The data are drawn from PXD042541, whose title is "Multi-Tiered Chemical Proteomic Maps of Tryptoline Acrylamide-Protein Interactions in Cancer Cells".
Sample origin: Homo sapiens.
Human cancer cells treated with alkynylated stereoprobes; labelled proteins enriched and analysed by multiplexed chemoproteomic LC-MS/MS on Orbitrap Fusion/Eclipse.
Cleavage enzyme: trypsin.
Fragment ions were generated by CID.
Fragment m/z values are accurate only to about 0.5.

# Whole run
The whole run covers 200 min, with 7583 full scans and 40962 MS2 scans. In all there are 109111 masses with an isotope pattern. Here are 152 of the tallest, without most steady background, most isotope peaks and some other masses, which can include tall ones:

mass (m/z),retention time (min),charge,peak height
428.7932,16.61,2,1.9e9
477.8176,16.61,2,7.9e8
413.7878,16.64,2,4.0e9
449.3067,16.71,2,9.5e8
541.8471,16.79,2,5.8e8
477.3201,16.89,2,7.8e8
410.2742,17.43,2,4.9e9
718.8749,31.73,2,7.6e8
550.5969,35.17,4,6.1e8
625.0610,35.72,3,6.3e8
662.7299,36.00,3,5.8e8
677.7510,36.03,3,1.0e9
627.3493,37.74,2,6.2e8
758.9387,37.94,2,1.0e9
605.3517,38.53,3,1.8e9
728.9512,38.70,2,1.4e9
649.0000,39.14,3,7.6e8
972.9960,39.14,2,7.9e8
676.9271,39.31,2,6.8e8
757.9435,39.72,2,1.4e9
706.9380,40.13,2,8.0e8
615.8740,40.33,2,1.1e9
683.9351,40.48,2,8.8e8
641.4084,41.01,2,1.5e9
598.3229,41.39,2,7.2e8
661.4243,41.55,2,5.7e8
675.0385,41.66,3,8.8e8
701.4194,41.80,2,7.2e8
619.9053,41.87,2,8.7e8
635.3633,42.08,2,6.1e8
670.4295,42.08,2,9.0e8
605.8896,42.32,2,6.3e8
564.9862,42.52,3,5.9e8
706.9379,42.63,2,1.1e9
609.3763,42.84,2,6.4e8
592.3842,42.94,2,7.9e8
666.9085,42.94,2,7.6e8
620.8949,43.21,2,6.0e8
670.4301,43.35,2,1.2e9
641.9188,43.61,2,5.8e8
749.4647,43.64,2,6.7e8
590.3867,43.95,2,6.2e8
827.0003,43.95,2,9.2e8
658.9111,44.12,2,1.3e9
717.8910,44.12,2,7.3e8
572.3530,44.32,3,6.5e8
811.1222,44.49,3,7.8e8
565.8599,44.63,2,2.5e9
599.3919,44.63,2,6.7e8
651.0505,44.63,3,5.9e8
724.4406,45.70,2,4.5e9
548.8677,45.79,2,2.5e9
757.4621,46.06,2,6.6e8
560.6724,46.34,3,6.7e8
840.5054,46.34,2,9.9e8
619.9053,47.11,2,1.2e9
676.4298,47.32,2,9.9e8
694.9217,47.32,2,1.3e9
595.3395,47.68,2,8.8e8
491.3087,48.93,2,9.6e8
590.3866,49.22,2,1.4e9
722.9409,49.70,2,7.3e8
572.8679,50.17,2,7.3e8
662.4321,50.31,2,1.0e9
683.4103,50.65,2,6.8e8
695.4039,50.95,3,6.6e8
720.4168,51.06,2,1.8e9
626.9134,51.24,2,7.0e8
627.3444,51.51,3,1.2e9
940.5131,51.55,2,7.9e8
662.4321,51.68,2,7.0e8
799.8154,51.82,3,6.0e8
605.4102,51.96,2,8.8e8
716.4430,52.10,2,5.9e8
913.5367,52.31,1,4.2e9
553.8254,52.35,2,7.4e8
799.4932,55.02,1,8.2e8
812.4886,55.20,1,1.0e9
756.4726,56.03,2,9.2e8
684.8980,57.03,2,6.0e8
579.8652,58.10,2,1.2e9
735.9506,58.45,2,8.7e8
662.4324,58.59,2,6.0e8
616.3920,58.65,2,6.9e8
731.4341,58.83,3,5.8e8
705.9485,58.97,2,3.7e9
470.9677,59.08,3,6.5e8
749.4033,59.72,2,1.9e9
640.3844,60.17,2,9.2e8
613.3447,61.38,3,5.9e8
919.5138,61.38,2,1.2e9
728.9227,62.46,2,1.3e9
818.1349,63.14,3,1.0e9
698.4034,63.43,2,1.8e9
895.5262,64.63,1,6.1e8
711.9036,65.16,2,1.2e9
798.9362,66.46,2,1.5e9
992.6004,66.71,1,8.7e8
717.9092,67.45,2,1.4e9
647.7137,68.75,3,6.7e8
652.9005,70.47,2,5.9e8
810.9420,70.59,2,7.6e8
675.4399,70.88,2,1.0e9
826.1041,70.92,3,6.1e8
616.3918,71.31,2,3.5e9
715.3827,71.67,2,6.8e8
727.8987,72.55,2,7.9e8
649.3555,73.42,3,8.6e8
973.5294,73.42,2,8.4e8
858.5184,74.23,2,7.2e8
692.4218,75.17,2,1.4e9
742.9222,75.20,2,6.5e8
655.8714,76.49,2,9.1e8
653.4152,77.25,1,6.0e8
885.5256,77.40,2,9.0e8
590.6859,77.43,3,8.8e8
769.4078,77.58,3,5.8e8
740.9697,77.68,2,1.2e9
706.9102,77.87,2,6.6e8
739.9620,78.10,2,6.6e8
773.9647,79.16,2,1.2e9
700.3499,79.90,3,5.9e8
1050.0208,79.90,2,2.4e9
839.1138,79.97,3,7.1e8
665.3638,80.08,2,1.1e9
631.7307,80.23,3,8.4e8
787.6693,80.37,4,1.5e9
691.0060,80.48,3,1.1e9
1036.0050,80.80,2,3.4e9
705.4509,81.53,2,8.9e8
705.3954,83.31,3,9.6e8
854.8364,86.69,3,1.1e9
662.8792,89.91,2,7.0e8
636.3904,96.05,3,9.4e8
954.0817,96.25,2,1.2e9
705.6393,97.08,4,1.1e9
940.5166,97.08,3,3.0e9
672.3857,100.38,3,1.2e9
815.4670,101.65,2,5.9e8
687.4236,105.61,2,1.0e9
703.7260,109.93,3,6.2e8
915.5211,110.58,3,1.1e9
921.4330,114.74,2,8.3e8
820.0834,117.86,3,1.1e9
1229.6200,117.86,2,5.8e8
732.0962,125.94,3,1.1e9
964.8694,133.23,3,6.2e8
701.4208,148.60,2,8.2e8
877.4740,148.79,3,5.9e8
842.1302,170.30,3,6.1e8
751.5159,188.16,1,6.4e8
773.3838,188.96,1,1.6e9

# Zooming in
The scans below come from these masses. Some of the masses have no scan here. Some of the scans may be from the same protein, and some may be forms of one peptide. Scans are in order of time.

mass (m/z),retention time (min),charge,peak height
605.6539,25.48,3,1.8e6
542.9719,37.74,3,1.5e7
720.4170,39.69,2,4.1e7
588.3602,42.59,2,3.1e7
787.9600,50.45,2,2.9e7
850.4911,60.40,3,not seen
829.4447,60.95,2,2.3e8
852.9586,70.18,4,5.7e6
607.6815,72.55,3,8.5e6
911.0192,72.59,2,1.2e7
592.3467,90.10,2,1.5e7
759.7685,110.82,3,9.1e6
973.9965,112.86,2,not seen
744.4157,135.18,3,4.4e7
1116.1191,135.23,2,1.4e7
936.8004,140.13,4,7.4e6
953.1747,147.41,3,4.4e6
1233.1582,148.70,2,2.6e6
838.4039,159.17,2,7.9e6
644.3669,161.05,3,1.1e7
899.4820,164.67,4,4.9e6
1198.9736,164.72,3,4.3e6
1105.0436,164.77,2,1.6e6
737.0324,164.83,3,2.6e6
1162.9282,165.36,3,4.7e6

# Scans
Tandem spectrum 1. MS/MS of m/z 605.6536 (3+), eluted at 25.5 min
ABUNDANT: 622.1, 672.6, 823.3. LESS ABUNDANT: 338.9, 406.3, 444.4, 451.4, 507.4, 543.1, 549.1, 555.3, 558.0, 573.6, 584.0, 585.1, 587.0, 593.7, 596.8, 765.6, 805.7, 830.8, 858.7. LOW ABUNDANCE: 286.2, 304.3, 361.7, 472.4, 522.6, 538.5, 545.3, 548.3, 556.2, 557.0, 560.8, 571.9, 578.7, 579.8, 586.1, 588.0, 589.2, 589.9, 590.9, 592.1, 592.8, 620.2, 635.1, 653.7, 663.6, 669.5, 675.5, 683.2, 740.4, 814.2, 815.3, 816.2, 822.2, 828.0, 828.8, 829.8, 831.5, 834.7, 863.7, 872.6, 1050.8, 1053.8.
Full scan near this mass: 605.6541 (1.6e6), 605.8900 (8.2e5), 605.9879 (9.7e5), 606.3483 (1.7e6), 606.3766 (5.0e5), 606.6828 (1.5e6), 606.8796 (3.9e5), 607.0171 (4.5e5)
What each peak is:
- 286.2: b3
- 472.4: b4
- 507.4: y5++
- 549.1: y11+++ or y6-H2O++
- 555.3: b5-H2O
- 556.2: b5-H2O 13C
- 558.0: y6++
- 593.7: y7++
- 622.1: y8++
- 672.6: y9++
- 765.6: y10++
- 823.3: y11++
- 858.7: y12++
Call: VADWTGATYQDK[TMTpro]R
Confidence: 99%
Protein: Eukaryotic translation initiation factor 3 subunit D (EIF3D, O15371)

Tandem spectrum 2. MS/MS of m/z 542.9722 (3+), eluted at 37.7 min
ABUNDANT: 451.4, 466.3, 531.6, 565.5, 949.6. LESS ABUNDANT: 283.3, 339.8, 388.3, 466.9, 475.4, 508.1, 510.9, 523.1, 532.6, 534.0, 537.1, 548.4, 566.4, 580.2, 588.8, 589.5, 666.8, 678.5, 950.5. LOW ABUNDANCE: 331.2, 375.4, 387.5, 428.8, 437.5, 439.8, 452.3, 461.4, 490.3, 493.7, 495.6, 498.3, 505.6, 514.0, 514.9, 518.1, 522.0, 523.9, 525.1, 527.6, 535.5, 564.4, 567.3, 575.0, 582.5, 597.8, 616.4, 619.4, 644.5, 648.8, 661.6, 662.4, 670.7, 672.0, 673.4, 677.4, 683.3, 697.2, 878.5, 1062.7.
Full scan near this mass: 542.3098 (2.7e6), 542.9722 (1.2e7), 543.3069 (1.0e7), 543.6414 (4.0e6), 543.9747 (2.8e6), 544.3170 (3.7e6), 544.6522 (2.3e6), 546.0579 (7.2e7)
What each peak is:
- 283.3: y2++
- 339.8: y3++
- 439.8: b8++
- 451.4: y1
- 452.3: y1 13C
- 466.3: b9-H2O++
- 475.4: b9++
- 523.1: b10-H2O++
- 531.6: b10++
- 537.1: p-H2O+++
- 548.4: y2-NH3
- 565.5: y2
- 566.4: y2 13C
- 588.8: b11++
- 678.5: y3
- 697.2: y10++
- 878.5: b8
- 949.6: b9
- 950.5: b9 13C
- 1062.7: b10
Call: HPWIAGDTALNK[TMTpro]
Confidence: 99%
Protein: Calcium/calmodulin-dependent protein kinase type 1D (CAMK1D, Q8IU85)

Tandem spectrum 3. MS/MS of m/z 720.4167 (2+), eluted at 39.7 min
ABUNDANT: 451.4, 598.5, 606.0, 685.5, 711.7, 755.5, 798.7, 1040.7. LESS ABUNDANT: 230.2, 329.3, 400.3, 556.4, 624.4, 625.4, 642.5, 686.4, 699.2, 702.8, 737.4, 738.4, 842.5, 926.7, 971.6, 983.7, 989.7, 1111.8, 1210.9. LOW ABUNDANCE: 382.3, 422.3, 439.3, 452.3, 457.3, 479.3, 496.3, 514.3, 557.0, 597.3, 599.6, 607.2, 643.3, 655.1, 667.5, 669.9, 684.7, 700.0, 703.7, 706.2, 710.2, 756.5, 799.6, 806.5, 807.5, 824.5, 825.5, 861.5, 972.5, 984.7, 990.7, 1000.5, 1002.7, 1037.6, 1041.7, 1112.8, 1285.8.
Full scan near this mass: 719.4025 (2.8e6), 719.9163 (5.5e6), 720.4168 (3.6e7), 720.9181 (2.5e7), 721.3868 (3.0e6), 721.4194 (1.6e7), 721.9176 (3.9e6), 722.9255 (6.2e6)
What each peak is:
- 230.2: b2
- 329.3: b3
- 382.3: b4-H2O
- 400.3: b4
- 439.3: b5-H2O
- 451.4: y1
- 452.3: y1 13C
- 457.3: b5
- 496.3: b6-H2O
- 514.3: b6
- 556.4: y8++
- 598.5: y2
- 599.6: y2 13C
- 606.0: y9++
- 624.4: b7-H2O
- 642.5: b7
- 643.3: b7 13C
- 667.5: y3-H2O
- 669.9: y10++
- 685.5: y3
- 686.4: y3 13C
- 711.7: p-H2O++
- 737.4: b8-H2O
- 755.5: b8
- 756.5: b8 13C
- 798.7: y4
- 799.6: y4 13C
- 824.5: b9-H2O
- 842.5: b9
- 926.7: y5
- 971.6: b10-H2O
- 983.7: y6
- 984.7: y6 13C
- 989.7: b10
- 990.7: b10 13C
- 1040.7: y7
- 1041.7: y7 13C
- 1111.8: y8
- 1112.8: y8 13C
- 1210.9: y9
Call: TQVAGGQLSFK[TMTpro]
Confidence: 99%
Protein: Ran GTPase-activating protein 1 (RANGAP1, P46060)

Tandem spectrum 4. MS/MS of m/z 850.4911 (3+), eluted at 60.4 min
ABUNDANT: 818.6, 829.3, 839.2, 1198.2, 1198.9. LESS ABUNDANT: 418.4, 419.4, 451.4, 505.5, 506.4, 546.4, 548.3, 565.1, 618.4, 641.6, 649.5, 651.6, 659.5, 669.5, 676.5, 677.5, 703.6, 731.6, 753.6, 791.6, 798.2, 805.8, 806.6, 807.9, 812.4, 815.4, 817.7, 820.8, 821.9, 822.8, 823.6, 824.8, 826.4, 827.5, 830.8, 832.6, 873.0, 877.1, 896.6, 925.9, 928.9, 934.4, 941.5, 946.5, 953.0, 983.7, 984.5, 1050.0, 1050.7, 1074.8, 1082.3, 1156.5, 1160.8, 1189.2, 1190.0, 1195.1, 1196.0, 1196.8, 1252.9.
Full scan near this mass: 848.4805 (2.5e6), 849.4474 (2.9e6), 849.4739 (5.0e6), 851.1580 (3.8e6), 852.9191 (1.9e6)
What each peak is:
- 451.4: y1
- 546.4: b2
- 548.3: y2-NH3 or y9+++
- 659.5: b3
- 821.9: y9++
- 928.9: b11++
- 1252.9: b8
Call: [TMTpro]-QLIFTTEDNGK[TMTpro]ENK[TMTpro]
Confidence: 99%
Protein: Translin-associated protein X (TSNAX, Q99598)

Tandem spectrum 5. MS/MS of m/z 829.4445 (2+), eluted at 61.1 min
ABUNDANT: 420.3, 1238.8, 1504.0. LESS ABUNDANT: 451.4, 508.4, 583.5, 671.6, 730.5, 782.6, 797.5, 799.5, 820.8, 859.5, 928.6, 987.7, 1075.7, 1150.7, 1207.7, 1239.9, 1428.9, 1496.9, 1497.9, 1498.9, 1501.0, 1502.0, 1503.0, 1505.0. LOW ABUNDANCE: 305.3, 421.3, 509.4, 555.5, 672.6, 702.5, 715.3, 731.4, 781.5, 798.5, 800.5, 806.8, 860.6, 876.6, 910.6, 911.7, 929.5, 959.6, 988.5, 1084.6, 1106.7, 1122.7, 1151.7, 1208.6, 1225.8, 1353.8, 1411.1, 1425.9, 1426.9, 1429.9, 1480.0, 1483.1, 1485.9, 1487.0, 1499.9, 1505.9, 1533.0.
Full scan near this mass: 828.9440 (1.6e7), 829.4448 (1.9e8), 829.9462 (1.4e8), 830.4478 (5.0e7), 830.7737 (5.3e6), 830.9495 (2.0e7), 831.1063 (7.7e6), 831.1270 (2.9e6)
What each peak is:
- 420.3: b1
- 421.3: b1 13C
- 451.4: y1
- 508.4: y2
- 509.4: y2 13C
- 555.5: a2
- 583.5: b2
- 671.6: y3
- 672.6: y3 13C
- 702.5: a3
- 730.5: b3
- 731.4: b3 13C
- 781.5: y4-H2O
- 782.6: y4-NH3
- 799.5: y4
- 800.5: y4 13C
- 820.8: p-H2O++
- 859.5: b4
- 860.6: b4 13C
- 910.6: y5-H2O
- 911.7: y5-H2O 13C
- 928.6: y5
- 929.5: y5 13C
- 959.6: a5
- 987.7: b5
- 988.5: b5 13C
- 1075.7: y6
- 1122.7: a6
- 1150.7: b6
- 1151.7: b6 13C
- 1207.7: b7
- 1208.6: b7 13C
- 1238.8: y7
- 1239.9: y7 13C
Call: [TMTpro]-DYFEQYGK[TMTpro]
Confidence: 99%
Protein: Heterogeneous nuclear ribonucleoprotein A1 (HNRNPA1, P09651) (or a close relative)

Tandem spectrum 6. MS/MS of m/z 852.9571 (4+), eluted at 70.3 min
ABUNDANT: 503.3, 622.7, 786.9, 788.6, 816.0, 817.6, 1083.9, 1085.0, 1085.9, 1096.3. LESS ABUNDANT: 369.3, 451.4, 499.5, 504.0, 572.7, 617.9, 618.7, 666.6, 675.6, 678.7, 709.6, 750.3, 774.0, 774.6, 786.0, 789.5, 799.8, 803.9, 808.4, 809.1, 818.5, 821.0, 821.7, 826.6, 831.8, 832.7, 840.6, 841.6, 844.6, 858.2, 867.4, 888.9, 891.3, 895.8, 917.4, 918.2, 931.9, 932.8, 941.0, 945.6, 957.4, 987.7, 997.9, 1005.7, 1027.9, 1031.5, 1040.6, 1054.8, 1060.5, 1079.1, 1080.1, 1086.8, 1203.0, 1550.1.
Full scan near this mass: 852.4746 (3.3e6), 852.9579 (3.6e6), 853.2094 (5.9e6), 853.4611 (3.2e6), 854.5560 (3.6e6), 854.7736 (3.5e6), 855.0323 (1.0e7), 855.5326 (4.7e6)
What each peak is:
- 369.3: y3
- 499.5: b3++
- 503.3: y6++
- 617.9: y8++
- 622.7: b5++
- 675.6: y9++
- 709.6: b7++ or a1
- 774.0: b8++
- 788.6: y11++
- 817.6: b9++
- 840.6: a2
- 888.9: y13++
- 917.4: b11++
- 931.9: y14++
- 987.7: y15-H2O++ or y6-H2O
- 1005.7: y6
- 1079.1: b14-H2O++ or b21+++
- 1083.9: y17++
- 1203.0: b16++
Call: [TMTpro]-K[TMTpro]MEFVSSESVTPEDNDGFK[TMTpro]PPR
Confidence: 99%
Protein: Histone-lysine N-methyltransferase SETDB2 (SETDB2, Q96T68)

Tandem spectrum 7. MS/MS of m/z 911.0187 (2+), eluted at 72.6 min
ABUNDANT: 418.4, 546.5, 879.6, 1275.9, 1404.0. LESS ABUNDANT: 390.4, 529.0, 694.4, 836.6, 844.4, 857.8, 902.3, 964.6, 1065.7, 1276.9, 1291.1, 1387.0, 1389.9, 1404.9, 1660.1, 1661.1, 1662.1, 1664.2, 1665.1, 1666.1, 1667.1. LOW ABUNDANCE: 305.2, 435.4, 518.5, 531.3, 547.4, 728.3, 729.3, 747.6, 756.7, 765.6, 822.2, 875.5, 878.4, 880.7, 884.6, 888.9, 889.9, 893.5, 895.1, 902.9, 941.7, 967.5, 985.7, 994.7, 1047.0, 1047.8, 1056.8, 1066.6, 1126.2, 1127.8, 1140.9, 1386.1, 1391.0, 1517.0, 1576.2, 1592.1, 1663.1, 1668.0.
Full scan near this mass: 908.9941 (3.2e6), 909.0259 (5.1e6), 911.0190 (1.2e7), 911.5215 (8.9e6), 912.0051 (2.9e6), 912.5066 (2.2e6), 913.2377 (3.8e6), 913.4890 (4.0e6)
What each peak is:
- 390.4: a1
- 418.4: b1
- 518.5: a2
- 531.3: y5
- 546.5: b2
- 547.4: b2 13C
- 694.4: y6
- 747.6: y7-H2O
- 756.7: b4
- 765.6: y7
- 836.6: y8
- 857.8: b5
- 902.3: p-H2O++
- 964.6: y9
- 985.7: b6
- 1056.8: b7
- 1065.7: y10
- 1066.6: y10 13C
- 1127.8: b8
- 1275.9: y12
- 1276.9: y12 13C
- 1291.1: b9
- 1389.9: b10
- 1391.0: b10 13C
- 1404.0: y13
- 1404.9: y13 13C
Call: [TMTpro]-LQPLTQAAYVGEAR
Confidence: 99%
Protein: Programmed cell death protein 7 (PDCD7, Q8N8D1)

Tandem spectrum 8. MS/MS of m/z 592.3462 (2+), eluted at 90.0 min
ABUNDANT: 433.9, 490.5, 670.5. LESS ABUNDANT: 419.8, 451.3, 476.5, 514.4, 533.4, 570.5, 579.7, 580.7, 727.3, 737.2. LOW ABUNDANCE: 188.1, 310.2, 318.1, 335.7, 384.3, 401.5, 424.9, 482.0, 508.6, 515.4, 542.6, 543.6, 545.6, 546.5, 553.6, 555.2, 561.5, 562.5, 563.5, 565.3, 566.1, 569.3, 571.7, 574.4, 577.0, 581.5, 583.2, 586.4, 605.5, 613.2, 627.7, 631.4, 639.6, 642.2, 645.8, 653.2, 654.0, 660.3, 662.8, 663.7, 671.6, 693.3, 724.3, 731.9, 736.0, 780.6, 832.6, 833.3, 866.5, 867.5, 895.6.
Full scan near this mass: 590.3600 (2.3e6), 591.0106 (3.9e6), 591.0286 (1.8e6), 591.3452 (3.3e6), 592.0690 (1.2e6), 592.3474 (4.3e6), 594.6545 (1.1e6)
What each peak is:
- 318.1: y2
- 433.9: b5++
- 490.5: b6++
- 514.4: y4
- 533.4: b2
- 670.5: b3
- 671.6: b3 13C
- 866.5: b5
Call: [TMTpro]-LDHPVLW
Confidence: 40%
Protein: Oxysterol-binding protein-related protein 3 (OSBPL3, Q9H4L5), if the peptide is right

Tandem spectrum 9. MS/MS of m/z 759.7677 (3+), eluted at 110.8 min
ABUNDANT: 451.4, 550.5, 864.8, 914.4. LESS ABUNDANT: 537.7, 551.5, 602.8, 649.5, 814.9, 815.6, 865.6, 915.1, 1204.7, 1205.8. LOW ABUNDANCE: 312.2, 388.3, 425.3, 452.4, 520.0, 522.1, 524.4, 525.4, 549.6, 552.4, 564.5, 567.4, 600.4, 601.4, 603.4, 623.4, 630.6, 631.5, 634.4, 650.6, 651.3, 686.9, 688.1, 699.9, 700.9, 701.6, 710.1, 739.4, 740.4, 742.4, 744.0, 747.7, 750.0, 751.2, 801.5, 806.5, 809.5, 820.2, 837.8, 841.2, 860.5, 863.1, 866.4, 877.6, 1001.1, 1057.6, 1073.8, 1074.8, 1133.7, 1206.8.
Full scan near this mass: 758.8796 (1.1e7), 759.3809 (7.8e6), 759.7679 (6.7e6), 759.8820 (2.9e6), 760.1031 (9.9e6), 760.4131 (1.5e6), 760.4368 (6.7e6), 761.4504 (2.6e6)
What each peak is:
- 451.4: y1
- 452.4: y1 13C
- 537.7: y7++
- 550.5: y2
- 551.5: y2 13C
- 567.4: b7++
- 602.8: b8++
- 634.4: b3
- 649.5: y3
- 650.6: y3 13C
- 814.9: b12++
- 860.5: b5
- 864.8: b13++
- 877.6: y5
- 914.4: b14++
- 1073.8: y7
- 1074.8: y7 13C
- 1133.7: b7
- 1204.7: b8
- 1205.8: b8 13C
Call: [TMTpro]-NNTPEC[Carbamidomethyl]LAPVDLVVK[TMTpro]
Confidence: 99%
Protein: Abasic site processing protein HMCES (HMCES, Q96FZ2)

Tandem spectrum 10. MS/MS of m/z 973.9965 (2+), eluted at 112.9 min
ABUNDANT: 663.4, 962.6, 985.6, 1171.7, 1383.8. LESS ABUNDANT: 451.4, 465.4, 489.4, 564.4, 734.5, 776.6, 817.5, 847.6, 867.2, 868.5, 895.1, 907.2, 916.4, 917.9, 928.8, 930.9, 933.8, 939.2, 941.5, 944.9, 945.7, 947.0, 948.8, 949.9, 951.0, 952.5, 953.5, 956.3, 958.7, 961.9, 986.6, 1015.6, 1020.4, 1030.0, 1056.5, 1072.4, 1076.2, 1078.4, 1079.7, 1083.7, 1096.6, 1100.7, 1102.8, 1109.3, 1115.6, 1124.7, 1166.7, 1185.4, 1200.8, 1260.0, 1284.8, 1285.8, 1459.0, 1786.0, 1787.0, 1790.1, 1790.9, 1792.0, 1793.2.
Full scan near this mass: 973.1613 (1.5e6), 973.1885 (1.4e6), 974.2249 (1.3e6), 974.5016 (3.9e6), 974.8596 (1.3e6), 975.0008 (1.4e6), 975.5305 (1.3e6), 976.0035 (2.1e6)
What each peak is:
- 465.4: b1
- 489.4: y3
- 564.4: b2
- 663.4: b3
- 776.6: b4
- 847.6: b5
- 962.6: b6
- 985.6: y7
- 986.6: y7 13C
- 1100.7: y8
- 1166.7: b8
- 1171.7: y9
- 1284.8: y10
- 1285.8: y10 13C
- 1383.8: y11
- 1459.0: b10
Call: [TMTpro]-C[Carbamidomethyl]VVLADGFYEWQR
Confidence: 99%
Protein: Abasic site processing protein HMCES (HMCES, Q96FZ2)

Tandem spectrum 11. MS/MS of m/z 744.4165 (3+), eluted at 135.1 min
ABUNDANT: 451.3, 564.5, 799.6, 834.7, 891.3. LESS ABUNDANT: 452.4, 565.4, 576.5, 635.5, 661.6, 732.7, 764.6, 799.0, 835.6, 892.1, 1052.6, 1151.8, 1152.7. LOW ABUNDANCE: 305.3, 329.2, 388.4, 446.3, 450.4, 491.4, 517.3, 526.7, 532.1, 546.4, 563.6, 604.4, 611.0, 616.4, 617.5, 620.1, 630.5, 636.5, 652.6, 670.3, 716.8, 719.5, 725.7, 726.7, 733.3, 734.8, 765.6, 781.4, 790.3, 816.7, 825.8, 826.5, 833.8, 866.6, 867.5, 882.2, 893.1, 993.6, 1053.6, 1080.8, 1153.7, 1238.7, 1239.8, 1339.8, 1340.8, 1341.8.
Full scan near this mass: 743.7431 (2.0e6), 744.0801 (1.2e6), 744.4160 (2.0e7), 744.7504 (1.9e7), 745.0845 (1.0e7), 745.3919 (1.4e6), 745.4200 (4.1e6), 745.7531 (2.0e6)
What each peak is:
- 451.3: y1
- 452.4: y1 13C
- 491.4: b1
- 564.5: y2
- 565.4: y2 13C
- 576.5: b7++ or a2
- 604.4: b2
- 611.0: b8-H2O++
- 617.5: y3-H2O
- 635.5: y3
- 636.5: y3 13C
- 661.6: b9-H2O++
- 719.5: b3
- 764.6: y4
- 765.6: y4 13C
- 799.0: b11++
- 834.7: b12++
- 866.6: b4
- 867.5: b4 13C
- 891.3: b13++
- 993.6: y6
- 1052.6: b6
- 1053.6: b6 13C
- 1080.8: y7
- 1151.8: b7
- 1152.7: b7 13C
- 1238.7: b8
- 1339.8: b9
Call: [TMTpro]-WLDFGEVSTQEALK[TMTpro]
Confidence: 99%
Protein: Abasic site processing protein HMCES (HMCES, Q96FZ2)

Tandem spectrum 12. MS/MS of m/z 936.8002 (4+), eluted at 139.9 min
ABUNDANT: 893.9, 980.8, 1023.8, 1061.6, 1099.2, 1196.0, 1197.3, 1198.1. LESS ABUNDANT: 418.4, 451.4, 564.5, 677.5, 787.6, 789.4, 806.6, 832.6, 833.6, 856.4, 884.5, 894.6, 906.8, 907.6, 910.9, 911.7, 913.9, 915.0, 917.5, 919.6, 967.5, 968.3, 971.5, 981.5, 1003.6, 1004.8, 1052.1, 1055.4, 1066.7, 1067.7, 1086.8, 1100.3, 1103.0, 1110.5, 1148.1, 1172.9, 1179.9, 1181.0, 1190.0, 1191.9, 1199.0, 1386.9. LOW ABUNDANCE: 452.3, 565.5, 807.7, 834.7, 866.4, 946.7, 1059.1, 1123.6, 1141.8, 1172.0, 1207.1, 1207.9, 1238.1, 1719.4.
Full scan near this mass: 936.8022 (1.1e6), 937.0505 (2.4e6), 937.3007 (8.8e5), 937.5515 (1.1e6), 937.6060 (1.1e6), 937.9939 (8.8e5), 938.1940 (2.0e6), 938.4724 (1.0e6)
What each peak is:
- 418.4: b1
- 451.4: y1
- 452.3: y1 13C
- 564.5: y2
- 565.5: y2 13C
- 677.5: y3
- 787.6: y12+++
- 789.4: b14+++ or y4-NH3
- 806.6: y4
- 807.7: y4 13C
- 893.9: b17+++
- 906.8: y10++
- 917.5: y5-H2O
- 946.7: b6
- 967.5: b13++
- 971.5: y18+++
- 1003.6: b7
- 1066.7: y6
- 1179.9: y7 or y12++
- 1238.1: y13++
Call: [TMTpro]-IASQELGPAVDK[TMTpro]DK[TMTpro]EALMEEILK[TMTpro]
Confidence: 99%
Protein: Protein bicaudal D homolog 2 (BICD2, Q8TD16)

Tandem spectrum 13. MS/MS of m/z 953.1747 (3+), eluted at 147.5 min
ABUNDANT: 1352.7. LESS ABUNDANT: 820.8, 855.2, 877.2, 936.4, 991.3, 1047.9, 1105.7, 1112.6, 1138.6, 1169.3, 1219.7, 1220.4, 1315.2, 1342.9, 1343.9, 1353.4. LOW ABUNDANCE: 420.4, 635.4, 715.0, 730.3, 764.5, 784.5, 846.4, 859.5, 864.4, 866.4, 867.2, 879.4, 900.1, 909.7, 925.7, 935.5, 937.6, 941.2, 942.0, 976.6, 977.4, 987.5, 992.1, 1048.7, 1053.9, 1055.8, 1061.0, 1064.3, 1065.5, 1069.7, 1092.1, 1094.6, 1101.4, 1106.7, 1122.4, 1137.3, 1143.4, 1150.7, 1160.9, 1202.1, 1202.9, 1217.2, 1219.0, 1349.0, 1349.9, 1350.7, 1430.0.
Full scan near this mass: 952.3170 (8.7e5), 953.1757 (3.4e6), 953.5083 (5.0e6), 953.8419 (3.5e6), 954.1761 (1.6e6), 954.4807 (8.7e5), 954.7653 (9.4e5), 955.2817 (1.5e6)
Relative to scan 5, the neutral mass is about 1199.63 Da heavier. The peaks in common include scan 5's b1, b3, b5 and b6.
What each peak is:
- 420.4: b1
- 635.4: y5
- 730.3: b3
- 764.5: y6
- 820.8: b8++
- 877.2: b9++
- 936.4: y13++
- 976.6: y8
- 987.5: b5
- 991.3: b11++ or y14-H2O++
- 1047.9: b12++
- 1105.7: y9
- 1106.7: y9 13C
- 1138.6: y16++
- 1150.7: b6
- 1219.7: y17++
Call: [TMTpro]-DYFEQYGK[TMTpro]IEVIEIMTDR
Confidence: 99%
Protein: Heterogeneous nuclear ribonucleoprotein A1 (HNRNPA1, P09651) (or a close relative)

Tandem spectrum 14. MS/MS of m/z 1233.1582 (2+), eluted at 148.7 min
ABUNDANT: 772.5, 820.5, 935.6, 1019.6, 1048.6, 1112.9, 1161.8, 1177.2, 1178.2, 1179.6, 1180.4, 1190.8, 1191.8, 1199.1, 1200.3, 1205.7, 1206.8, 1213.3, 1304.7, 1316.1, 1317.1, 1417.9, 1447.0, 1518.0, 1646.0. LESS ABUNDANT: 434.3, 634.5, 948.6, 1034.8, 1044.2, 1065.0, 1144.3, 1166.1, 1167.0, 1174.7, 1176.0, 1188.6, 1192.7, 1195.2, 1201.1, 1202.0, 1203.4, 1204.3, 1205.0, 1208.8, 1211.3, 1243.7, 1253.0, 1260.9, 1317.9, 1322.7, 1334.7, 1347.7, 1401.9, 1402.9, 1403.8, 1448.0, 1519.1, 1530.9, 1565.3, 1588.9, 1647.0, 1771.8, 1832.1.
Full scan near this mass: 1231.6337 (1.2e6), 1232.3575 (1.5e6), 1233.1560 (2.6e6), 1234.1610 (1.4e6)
What each peak is:
- 434.3: b1
- 634.5: b3
- 772.5: y7
- 820.5: b5
- 935.6: y8
- 948.6: b7
- 1019.6: b8
- 1048.6: y9
- 1161.8: y10
- 1205.7: b9
- 1206.8: b9 13C
- 1260.9: y11
- 1304.7: b10
- 1417.9: b11
- 1447.0: y12
- 1448.0: y12 13C
- 1518.0: y13
- 1519.1: y13 13C
- 1530.9: b12
- 1588.9: y14
- 1646.0: y15
- 1647.0: y15 13C
- 1832.1: y17
Call: [TMTpro]-EAEADGAAWVLLYSQTAPLR
Confidence: 99%
Protein: Programmed cell death protein 7 (PDCD7, Q8N8D1)

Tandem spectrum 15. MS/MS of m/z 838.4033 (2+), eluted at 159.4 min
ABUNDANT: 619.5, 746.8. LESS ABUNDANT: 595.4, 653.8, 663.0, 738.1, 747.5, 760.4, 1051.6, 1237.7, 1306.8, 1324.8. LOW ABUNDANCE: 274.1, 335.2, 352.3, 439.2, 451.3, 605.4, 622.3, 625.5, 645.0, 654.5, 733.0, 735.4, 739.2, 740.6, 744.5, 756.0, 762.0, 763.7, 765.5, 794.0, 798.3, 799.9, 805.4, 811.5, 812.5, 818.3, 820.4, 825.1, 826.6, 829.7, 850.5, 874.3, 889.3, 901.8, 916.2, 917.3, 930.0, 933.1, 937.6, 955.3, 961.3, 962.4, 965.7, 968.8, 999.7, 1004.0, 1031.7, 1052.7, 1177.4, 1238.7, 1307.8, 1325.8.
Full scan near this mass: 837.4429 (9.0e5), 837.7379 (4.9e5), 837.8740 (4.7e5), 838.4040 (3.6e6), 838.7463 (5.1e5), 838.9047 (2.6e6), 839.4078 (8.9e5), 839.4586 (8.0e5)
What each peak is:
- 352.3: y2
- 439.2: y3
- 622.3: b3
- 625.5: y4
- 735.4: b4
- 850.5: b5
- 937.6: b6
- 1051.6: b7
- 1052.7: b7 13C
- 1237.7: b8
- 1238.7: b8 13C
- 1306.8: b9-H2O
- 1324.8: b9
- 1325.8: b9 13C
Call: [TMTpro]-STELDSNWSWF
Confidence: 99%
Protein: ADP-ribosylation factor GTPase-activating protein 3 (ARFGAP3, Q9NP61)

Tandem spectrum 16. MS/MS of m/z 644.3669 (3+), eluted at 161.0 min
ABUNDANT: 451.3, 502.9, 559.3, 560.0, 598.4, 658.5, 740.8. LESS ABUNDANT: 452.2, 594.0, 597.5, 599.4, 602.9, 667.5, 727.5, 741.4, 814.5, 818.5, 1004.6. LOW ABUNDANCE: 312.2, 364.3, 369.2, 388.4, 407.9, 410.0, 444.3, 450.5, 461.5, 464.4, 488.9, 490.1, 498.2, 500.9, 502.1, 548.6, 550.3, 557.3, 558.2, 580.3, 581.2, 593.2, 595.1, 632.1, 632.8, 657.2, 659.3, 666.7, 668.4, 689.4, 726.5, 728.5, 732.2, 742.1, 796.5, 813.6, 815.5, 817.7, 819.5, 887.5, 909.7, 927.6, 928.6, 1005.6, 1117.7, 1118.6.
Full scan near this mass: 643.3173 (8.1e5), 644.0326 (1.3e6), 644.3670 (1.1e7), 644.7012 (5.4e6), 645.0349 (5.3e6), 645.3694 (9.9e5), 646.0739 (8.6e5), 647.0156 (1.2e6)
What each peak is:
- 364.3: y3++
- 410.0: b5++
- 451.3: y1
- 452.2: y1 13C
- 464.4: y5++
- 502.9: b6++
- 557.3: y6++
- 559.3: b7++
- 594.0: b8-H2O++
- 598.4: y2
- 599.4: y2 13C
- 602.9: b8++
- 658.5: b9-H2O++
- 667.5: b9++
- 689.4: b4
- 727.5: y3
- 728.5: y3 13C
- 740.8: b10++
- 796.5: y4-H2O
- 814.5: y4
- 815.5: y4 13C
- 818.5: b5
- 819.5: b5 13C
- 927.6: y5
- 1004.6: b6
- 1005.6: b6 13C
- 1117.7: b7
Call: [TMTpro]-GVVEEWLSEFK[TMTpro]
Confidence: 99%
Protein: Hyccin (HYCC1, Q9BYI3)

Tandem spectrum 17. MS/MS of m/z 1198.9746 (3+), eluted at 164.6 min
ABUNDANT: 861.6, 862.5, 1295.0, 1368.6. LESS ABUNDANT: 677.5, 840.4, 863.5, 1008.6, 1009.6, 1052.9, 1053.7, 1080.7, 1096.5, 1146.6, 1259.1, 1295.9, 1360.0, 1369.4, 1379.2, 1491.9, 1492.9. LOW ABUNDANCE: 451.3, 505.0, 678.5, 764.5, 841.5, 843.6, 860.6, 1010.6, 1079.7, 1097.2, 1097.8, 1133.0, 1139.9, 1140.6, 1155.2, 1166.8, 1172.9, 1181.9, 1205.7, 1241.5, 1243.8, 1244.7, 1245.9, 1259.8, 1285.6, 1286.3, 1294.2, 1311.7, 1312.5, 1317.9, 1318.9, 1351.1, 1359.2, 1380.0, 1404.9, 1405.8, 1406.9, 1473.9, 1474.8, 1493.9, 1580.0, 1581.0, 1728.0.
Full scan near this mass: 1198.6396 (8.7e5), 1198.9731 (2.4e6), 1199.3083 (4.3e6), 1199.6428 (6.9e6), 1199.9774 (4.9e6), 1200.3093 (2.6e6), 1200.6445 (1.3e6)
What each peak is:
- 451.3: y1
- 677.5: y3
- 678.5: y3 13C
- 764.5: y4
- 840.4: b8
- 841.5: b8 13C
- 861.6: y5
- 862.5: y5 13C
- 1008.6: y6
- 1009.6: y6 13C
- 1052.9: y17++
- 1079.7: y7
- 1096.5: y18++
- 1139.9: y19++
- 1259.1: b25++
- 1317.9: b13
- 1404.9: b14
- 1473.9: b15-H2O
- 1491.9: b15
Call: ILDPNTGEPAPVLSSPPPADVSTFLAFPSPEK[TMTpro]
Confidence: 90%
Protein: Ran GTPase-activating protein 1 (RANGAP1, P46060)

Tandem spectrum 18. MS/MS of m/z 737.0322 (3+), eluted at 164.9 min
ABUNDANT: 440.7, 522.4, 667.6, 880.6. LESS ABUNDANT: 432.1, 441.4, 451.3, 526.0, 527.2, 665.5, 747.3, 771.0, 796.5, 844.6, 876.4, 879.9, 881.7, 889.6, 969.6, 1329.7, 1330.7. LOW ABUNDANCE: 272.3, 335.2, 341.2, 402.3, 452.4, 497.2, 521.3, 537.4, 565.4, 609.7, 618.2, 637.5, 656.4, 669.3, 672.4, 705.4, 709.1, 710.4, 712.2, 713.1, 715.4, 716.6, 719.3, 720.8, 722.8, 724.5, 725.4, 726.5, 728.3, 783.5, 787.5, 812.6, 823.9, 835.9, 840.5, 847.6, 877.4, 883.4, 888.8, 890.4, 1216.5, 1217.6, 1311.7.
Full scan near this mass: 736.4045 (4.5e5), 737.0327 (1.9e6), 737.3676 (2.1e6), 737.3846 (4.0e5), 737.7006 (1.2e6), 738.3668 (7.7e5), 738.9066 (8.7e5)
What each peak is:
- 272.3: b3
- 432.1: b4
- 440.7: y6++
- 451.3: y1
- 452.4: y1 13C
- 522.4: y2
- 526.0: y8++
- 618.2: b5
- 656.4: b11-H2O++
- 665.5: b11++
- 667.6: y10++
- 719.3: a6
- 726.5: y4
- 747.3: b6
- 771.0: b14++
- 783.5: y5
- 796.5: y12++
- 844.6: b15++
- 876.4: b7
- 877.4: b7 13C
- 879.9: b16++
- 880.6: y6
- 881.7: y6 13C
- 889.6: y13++
- 969.6: y14++
- 1216.5: b10
- 1217.6: b10 13C
- 1329.7: b11
- 1330.7: b11 13C
Call: [Acetyl]-SAAC[Carbamidomethyl]WEEPWGLPGGFAK[TMTpro]
Confidence: 99%
Protein: dTDP-D-glucose 4,6-dehydratase (TGDS, O95455)

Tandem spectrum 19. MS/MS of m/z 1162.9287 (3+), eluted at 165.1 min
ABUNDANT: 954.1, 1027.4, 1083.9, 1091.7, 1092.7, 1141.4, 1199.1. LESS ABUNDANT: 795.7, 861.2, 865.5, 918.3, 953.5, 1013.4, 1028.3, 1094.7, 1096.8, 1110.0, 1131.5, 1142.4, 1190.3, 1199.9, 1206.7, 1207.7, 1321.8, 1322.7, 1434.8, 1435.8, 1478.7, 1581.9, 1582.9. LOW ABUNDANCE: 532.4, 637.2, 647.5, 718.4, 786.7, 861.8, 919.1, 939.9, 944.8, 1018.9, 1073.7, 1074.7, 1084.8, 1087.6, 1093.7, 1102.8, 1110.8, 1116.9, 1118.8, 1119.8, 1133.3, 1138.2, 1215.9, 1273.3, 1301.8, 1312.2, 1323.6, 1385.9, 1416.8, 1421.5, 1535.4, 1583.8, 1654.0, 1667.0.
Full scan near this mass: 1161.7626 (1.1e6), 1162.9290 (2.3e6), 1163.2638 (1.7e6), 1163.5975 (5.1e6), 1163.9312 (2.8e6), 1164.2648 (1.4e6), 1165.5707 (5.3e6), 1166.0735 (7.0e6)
What each peak is:
- 532.4: y4
- 637.2: b10++
- 647.5: y5
- 718.4: y6
- 795.7: b13++
- 861.2: b14++
- 865.5: y7
- 918.3: b15++
- 944.8: b16-H2O++
- 953.5: b16++
- 1027.4: b17++
- 1073.7: y9-H2O
- 1083.9: b18++
- 1091.7: y9
- 1092.7: y9 13C
- 1102.8: b8
- 1141.4: b19++
- 1199.1: b20++
- 1206.7: y10
- 1207.7: y10 13C
- 1215.9: b9
- 1321.8: y11
- 1322.7: y11 13C
- 1416.8: y12-H2O
- 1434.8: y12
- 1435.8: y12 13C
- 1478.7: b25++
- 1581.9: y13
- 1582.9: y13 13C
Call: [TMTpro]-SRPAVSVTIGTSEMNAFLDDPEFADIMLR
Confidence: 99%
Protein: Phosphatidylinositol 4-kinase type 2-beta (PI4K2B, Q8TCG2)

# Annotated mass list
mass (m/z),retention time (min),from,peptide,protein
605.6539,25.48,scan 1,VADWTGATYQDK[TMTpro]R,EIF3D
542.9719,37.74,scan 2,HPWIAGDTALNK[TMTpro],CAMK1D
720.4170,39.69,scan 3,TQVAGGQLSFK[TMTpro],RANGAP1
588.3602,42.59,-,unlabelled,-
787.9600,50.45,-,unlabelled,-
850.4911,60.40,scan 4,[TMTpro]-QLIFTTEDNGK[TMTpro]ENK[TMTpro],TSNAX
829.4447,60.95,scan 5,[TMTpro]-DYFEQYGK[TMTpro],HNRNPA1 (or a close relative)
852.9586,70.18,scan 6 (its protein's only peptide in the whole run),[TMTpro]-K[TMTpro]MEFVSSESVTPEDNDGFK[TMTpro]PPR,SETDB2 (rests on one peptide)
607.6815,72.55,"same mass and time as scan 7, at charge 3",[TMTpro]-LQPLTQAAYVGEAR,PDCD7
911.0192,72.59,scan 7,[TMTpro]-LQPLTQAAYVGEAR,PDCD7
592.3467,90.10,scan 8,[TMTpro]-LDHPVLW (only a guess),"OSBPL3, if the peptide is right"
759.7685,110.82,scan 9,[TMTpro]-NNTPEC[Carbamidomethyl]LAPVDLVVK[TMTpro],HMCES
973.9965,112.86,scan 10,[TMTpro]-C[Carbamidomethyl]VVLADGFYEWQR,HMCES
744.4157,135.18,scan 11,[TMTpro]-WLDFGEVSTQEALK[TMTpro],HMCES
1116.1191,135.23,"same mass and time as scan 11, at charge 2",[TMTpro]-WLDFGEVSTQEALK[TMTpro],HMCES
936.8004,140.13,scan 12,[TMTpro]-IASQELGPAVDK[TMTpro]DK[TMTpro]EALMEEILK[TMTpro],BICD2
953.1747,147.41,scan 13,[TMTpro]-DYFEQYGK[TMTpro]IEVIEIMTDR,HNRNPA1 (or a close relative)
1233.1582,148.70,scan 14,[TMTpro]-EAEADGAAWVLLYSQTAPLR,PDCD7
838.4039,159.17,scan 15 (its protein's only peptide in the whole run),[TMTpro]-STELDSNWSWF,ARFGAP3 (rests on one peptide)
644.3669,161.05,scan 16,[TMTpro]-GVVEEWLSEFK[TMTpro],HYCC1
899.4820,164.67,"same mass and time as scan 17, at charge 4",ILDPNTGEPAPVLSSPPPADVSTFLAFPSPEK[TMTpro],RANGAP1
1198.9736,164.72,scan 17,ILDPNTGEPAPVLSSPPPADVSTFLAFPSPEK[TMTpro],RANGAP1
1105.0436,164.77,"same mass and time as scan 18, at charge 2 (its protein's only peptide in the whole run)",[Acetyl]-SAAC[Carbamidomethyl]WEEPWGLPGGFAK[TMTpro],TGDS (rests on one peptide)
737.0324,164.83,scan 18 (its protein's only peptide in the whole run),[Acetyl]-SAAC[Carbamidomethyl]WEEPWGLPGGFAK[TMTpro],TGDS (rests on one peptide)
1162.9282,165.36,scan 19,[TMTpro]-SRPAVSVTIGTSEMNAFLDDPEFADIMLR,PI4K2B

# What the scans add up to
- Scans 3 and 17: 2 peptides of Ran GTPase-activating protein 1 (RANGAP1, P46060). These scans cover residues 16-26 and 414-445 of its 587 residues.
- Scans 5 and 13: 2 peptides of Heterogeneous nuclear ribonucleoprotein A1 (HNRNPA1, P09651). These scans cover residues 123-140 of its 372 residues. Each could also come from a close relative.
- Scans 7 and 14: 2 peptides of Programmed cell death protein 7 (PDCD7, Q8N8D1). These scans cover residues 197-216 and 223-236 of its 485 residues.
- Scans 9, 10 and 11: 3 peptides of Abasic site processing protein HMCES (HMCES, Q96FZ2). These scans cover residues 118-130, 226-239 and 261-275 of its 354 residues.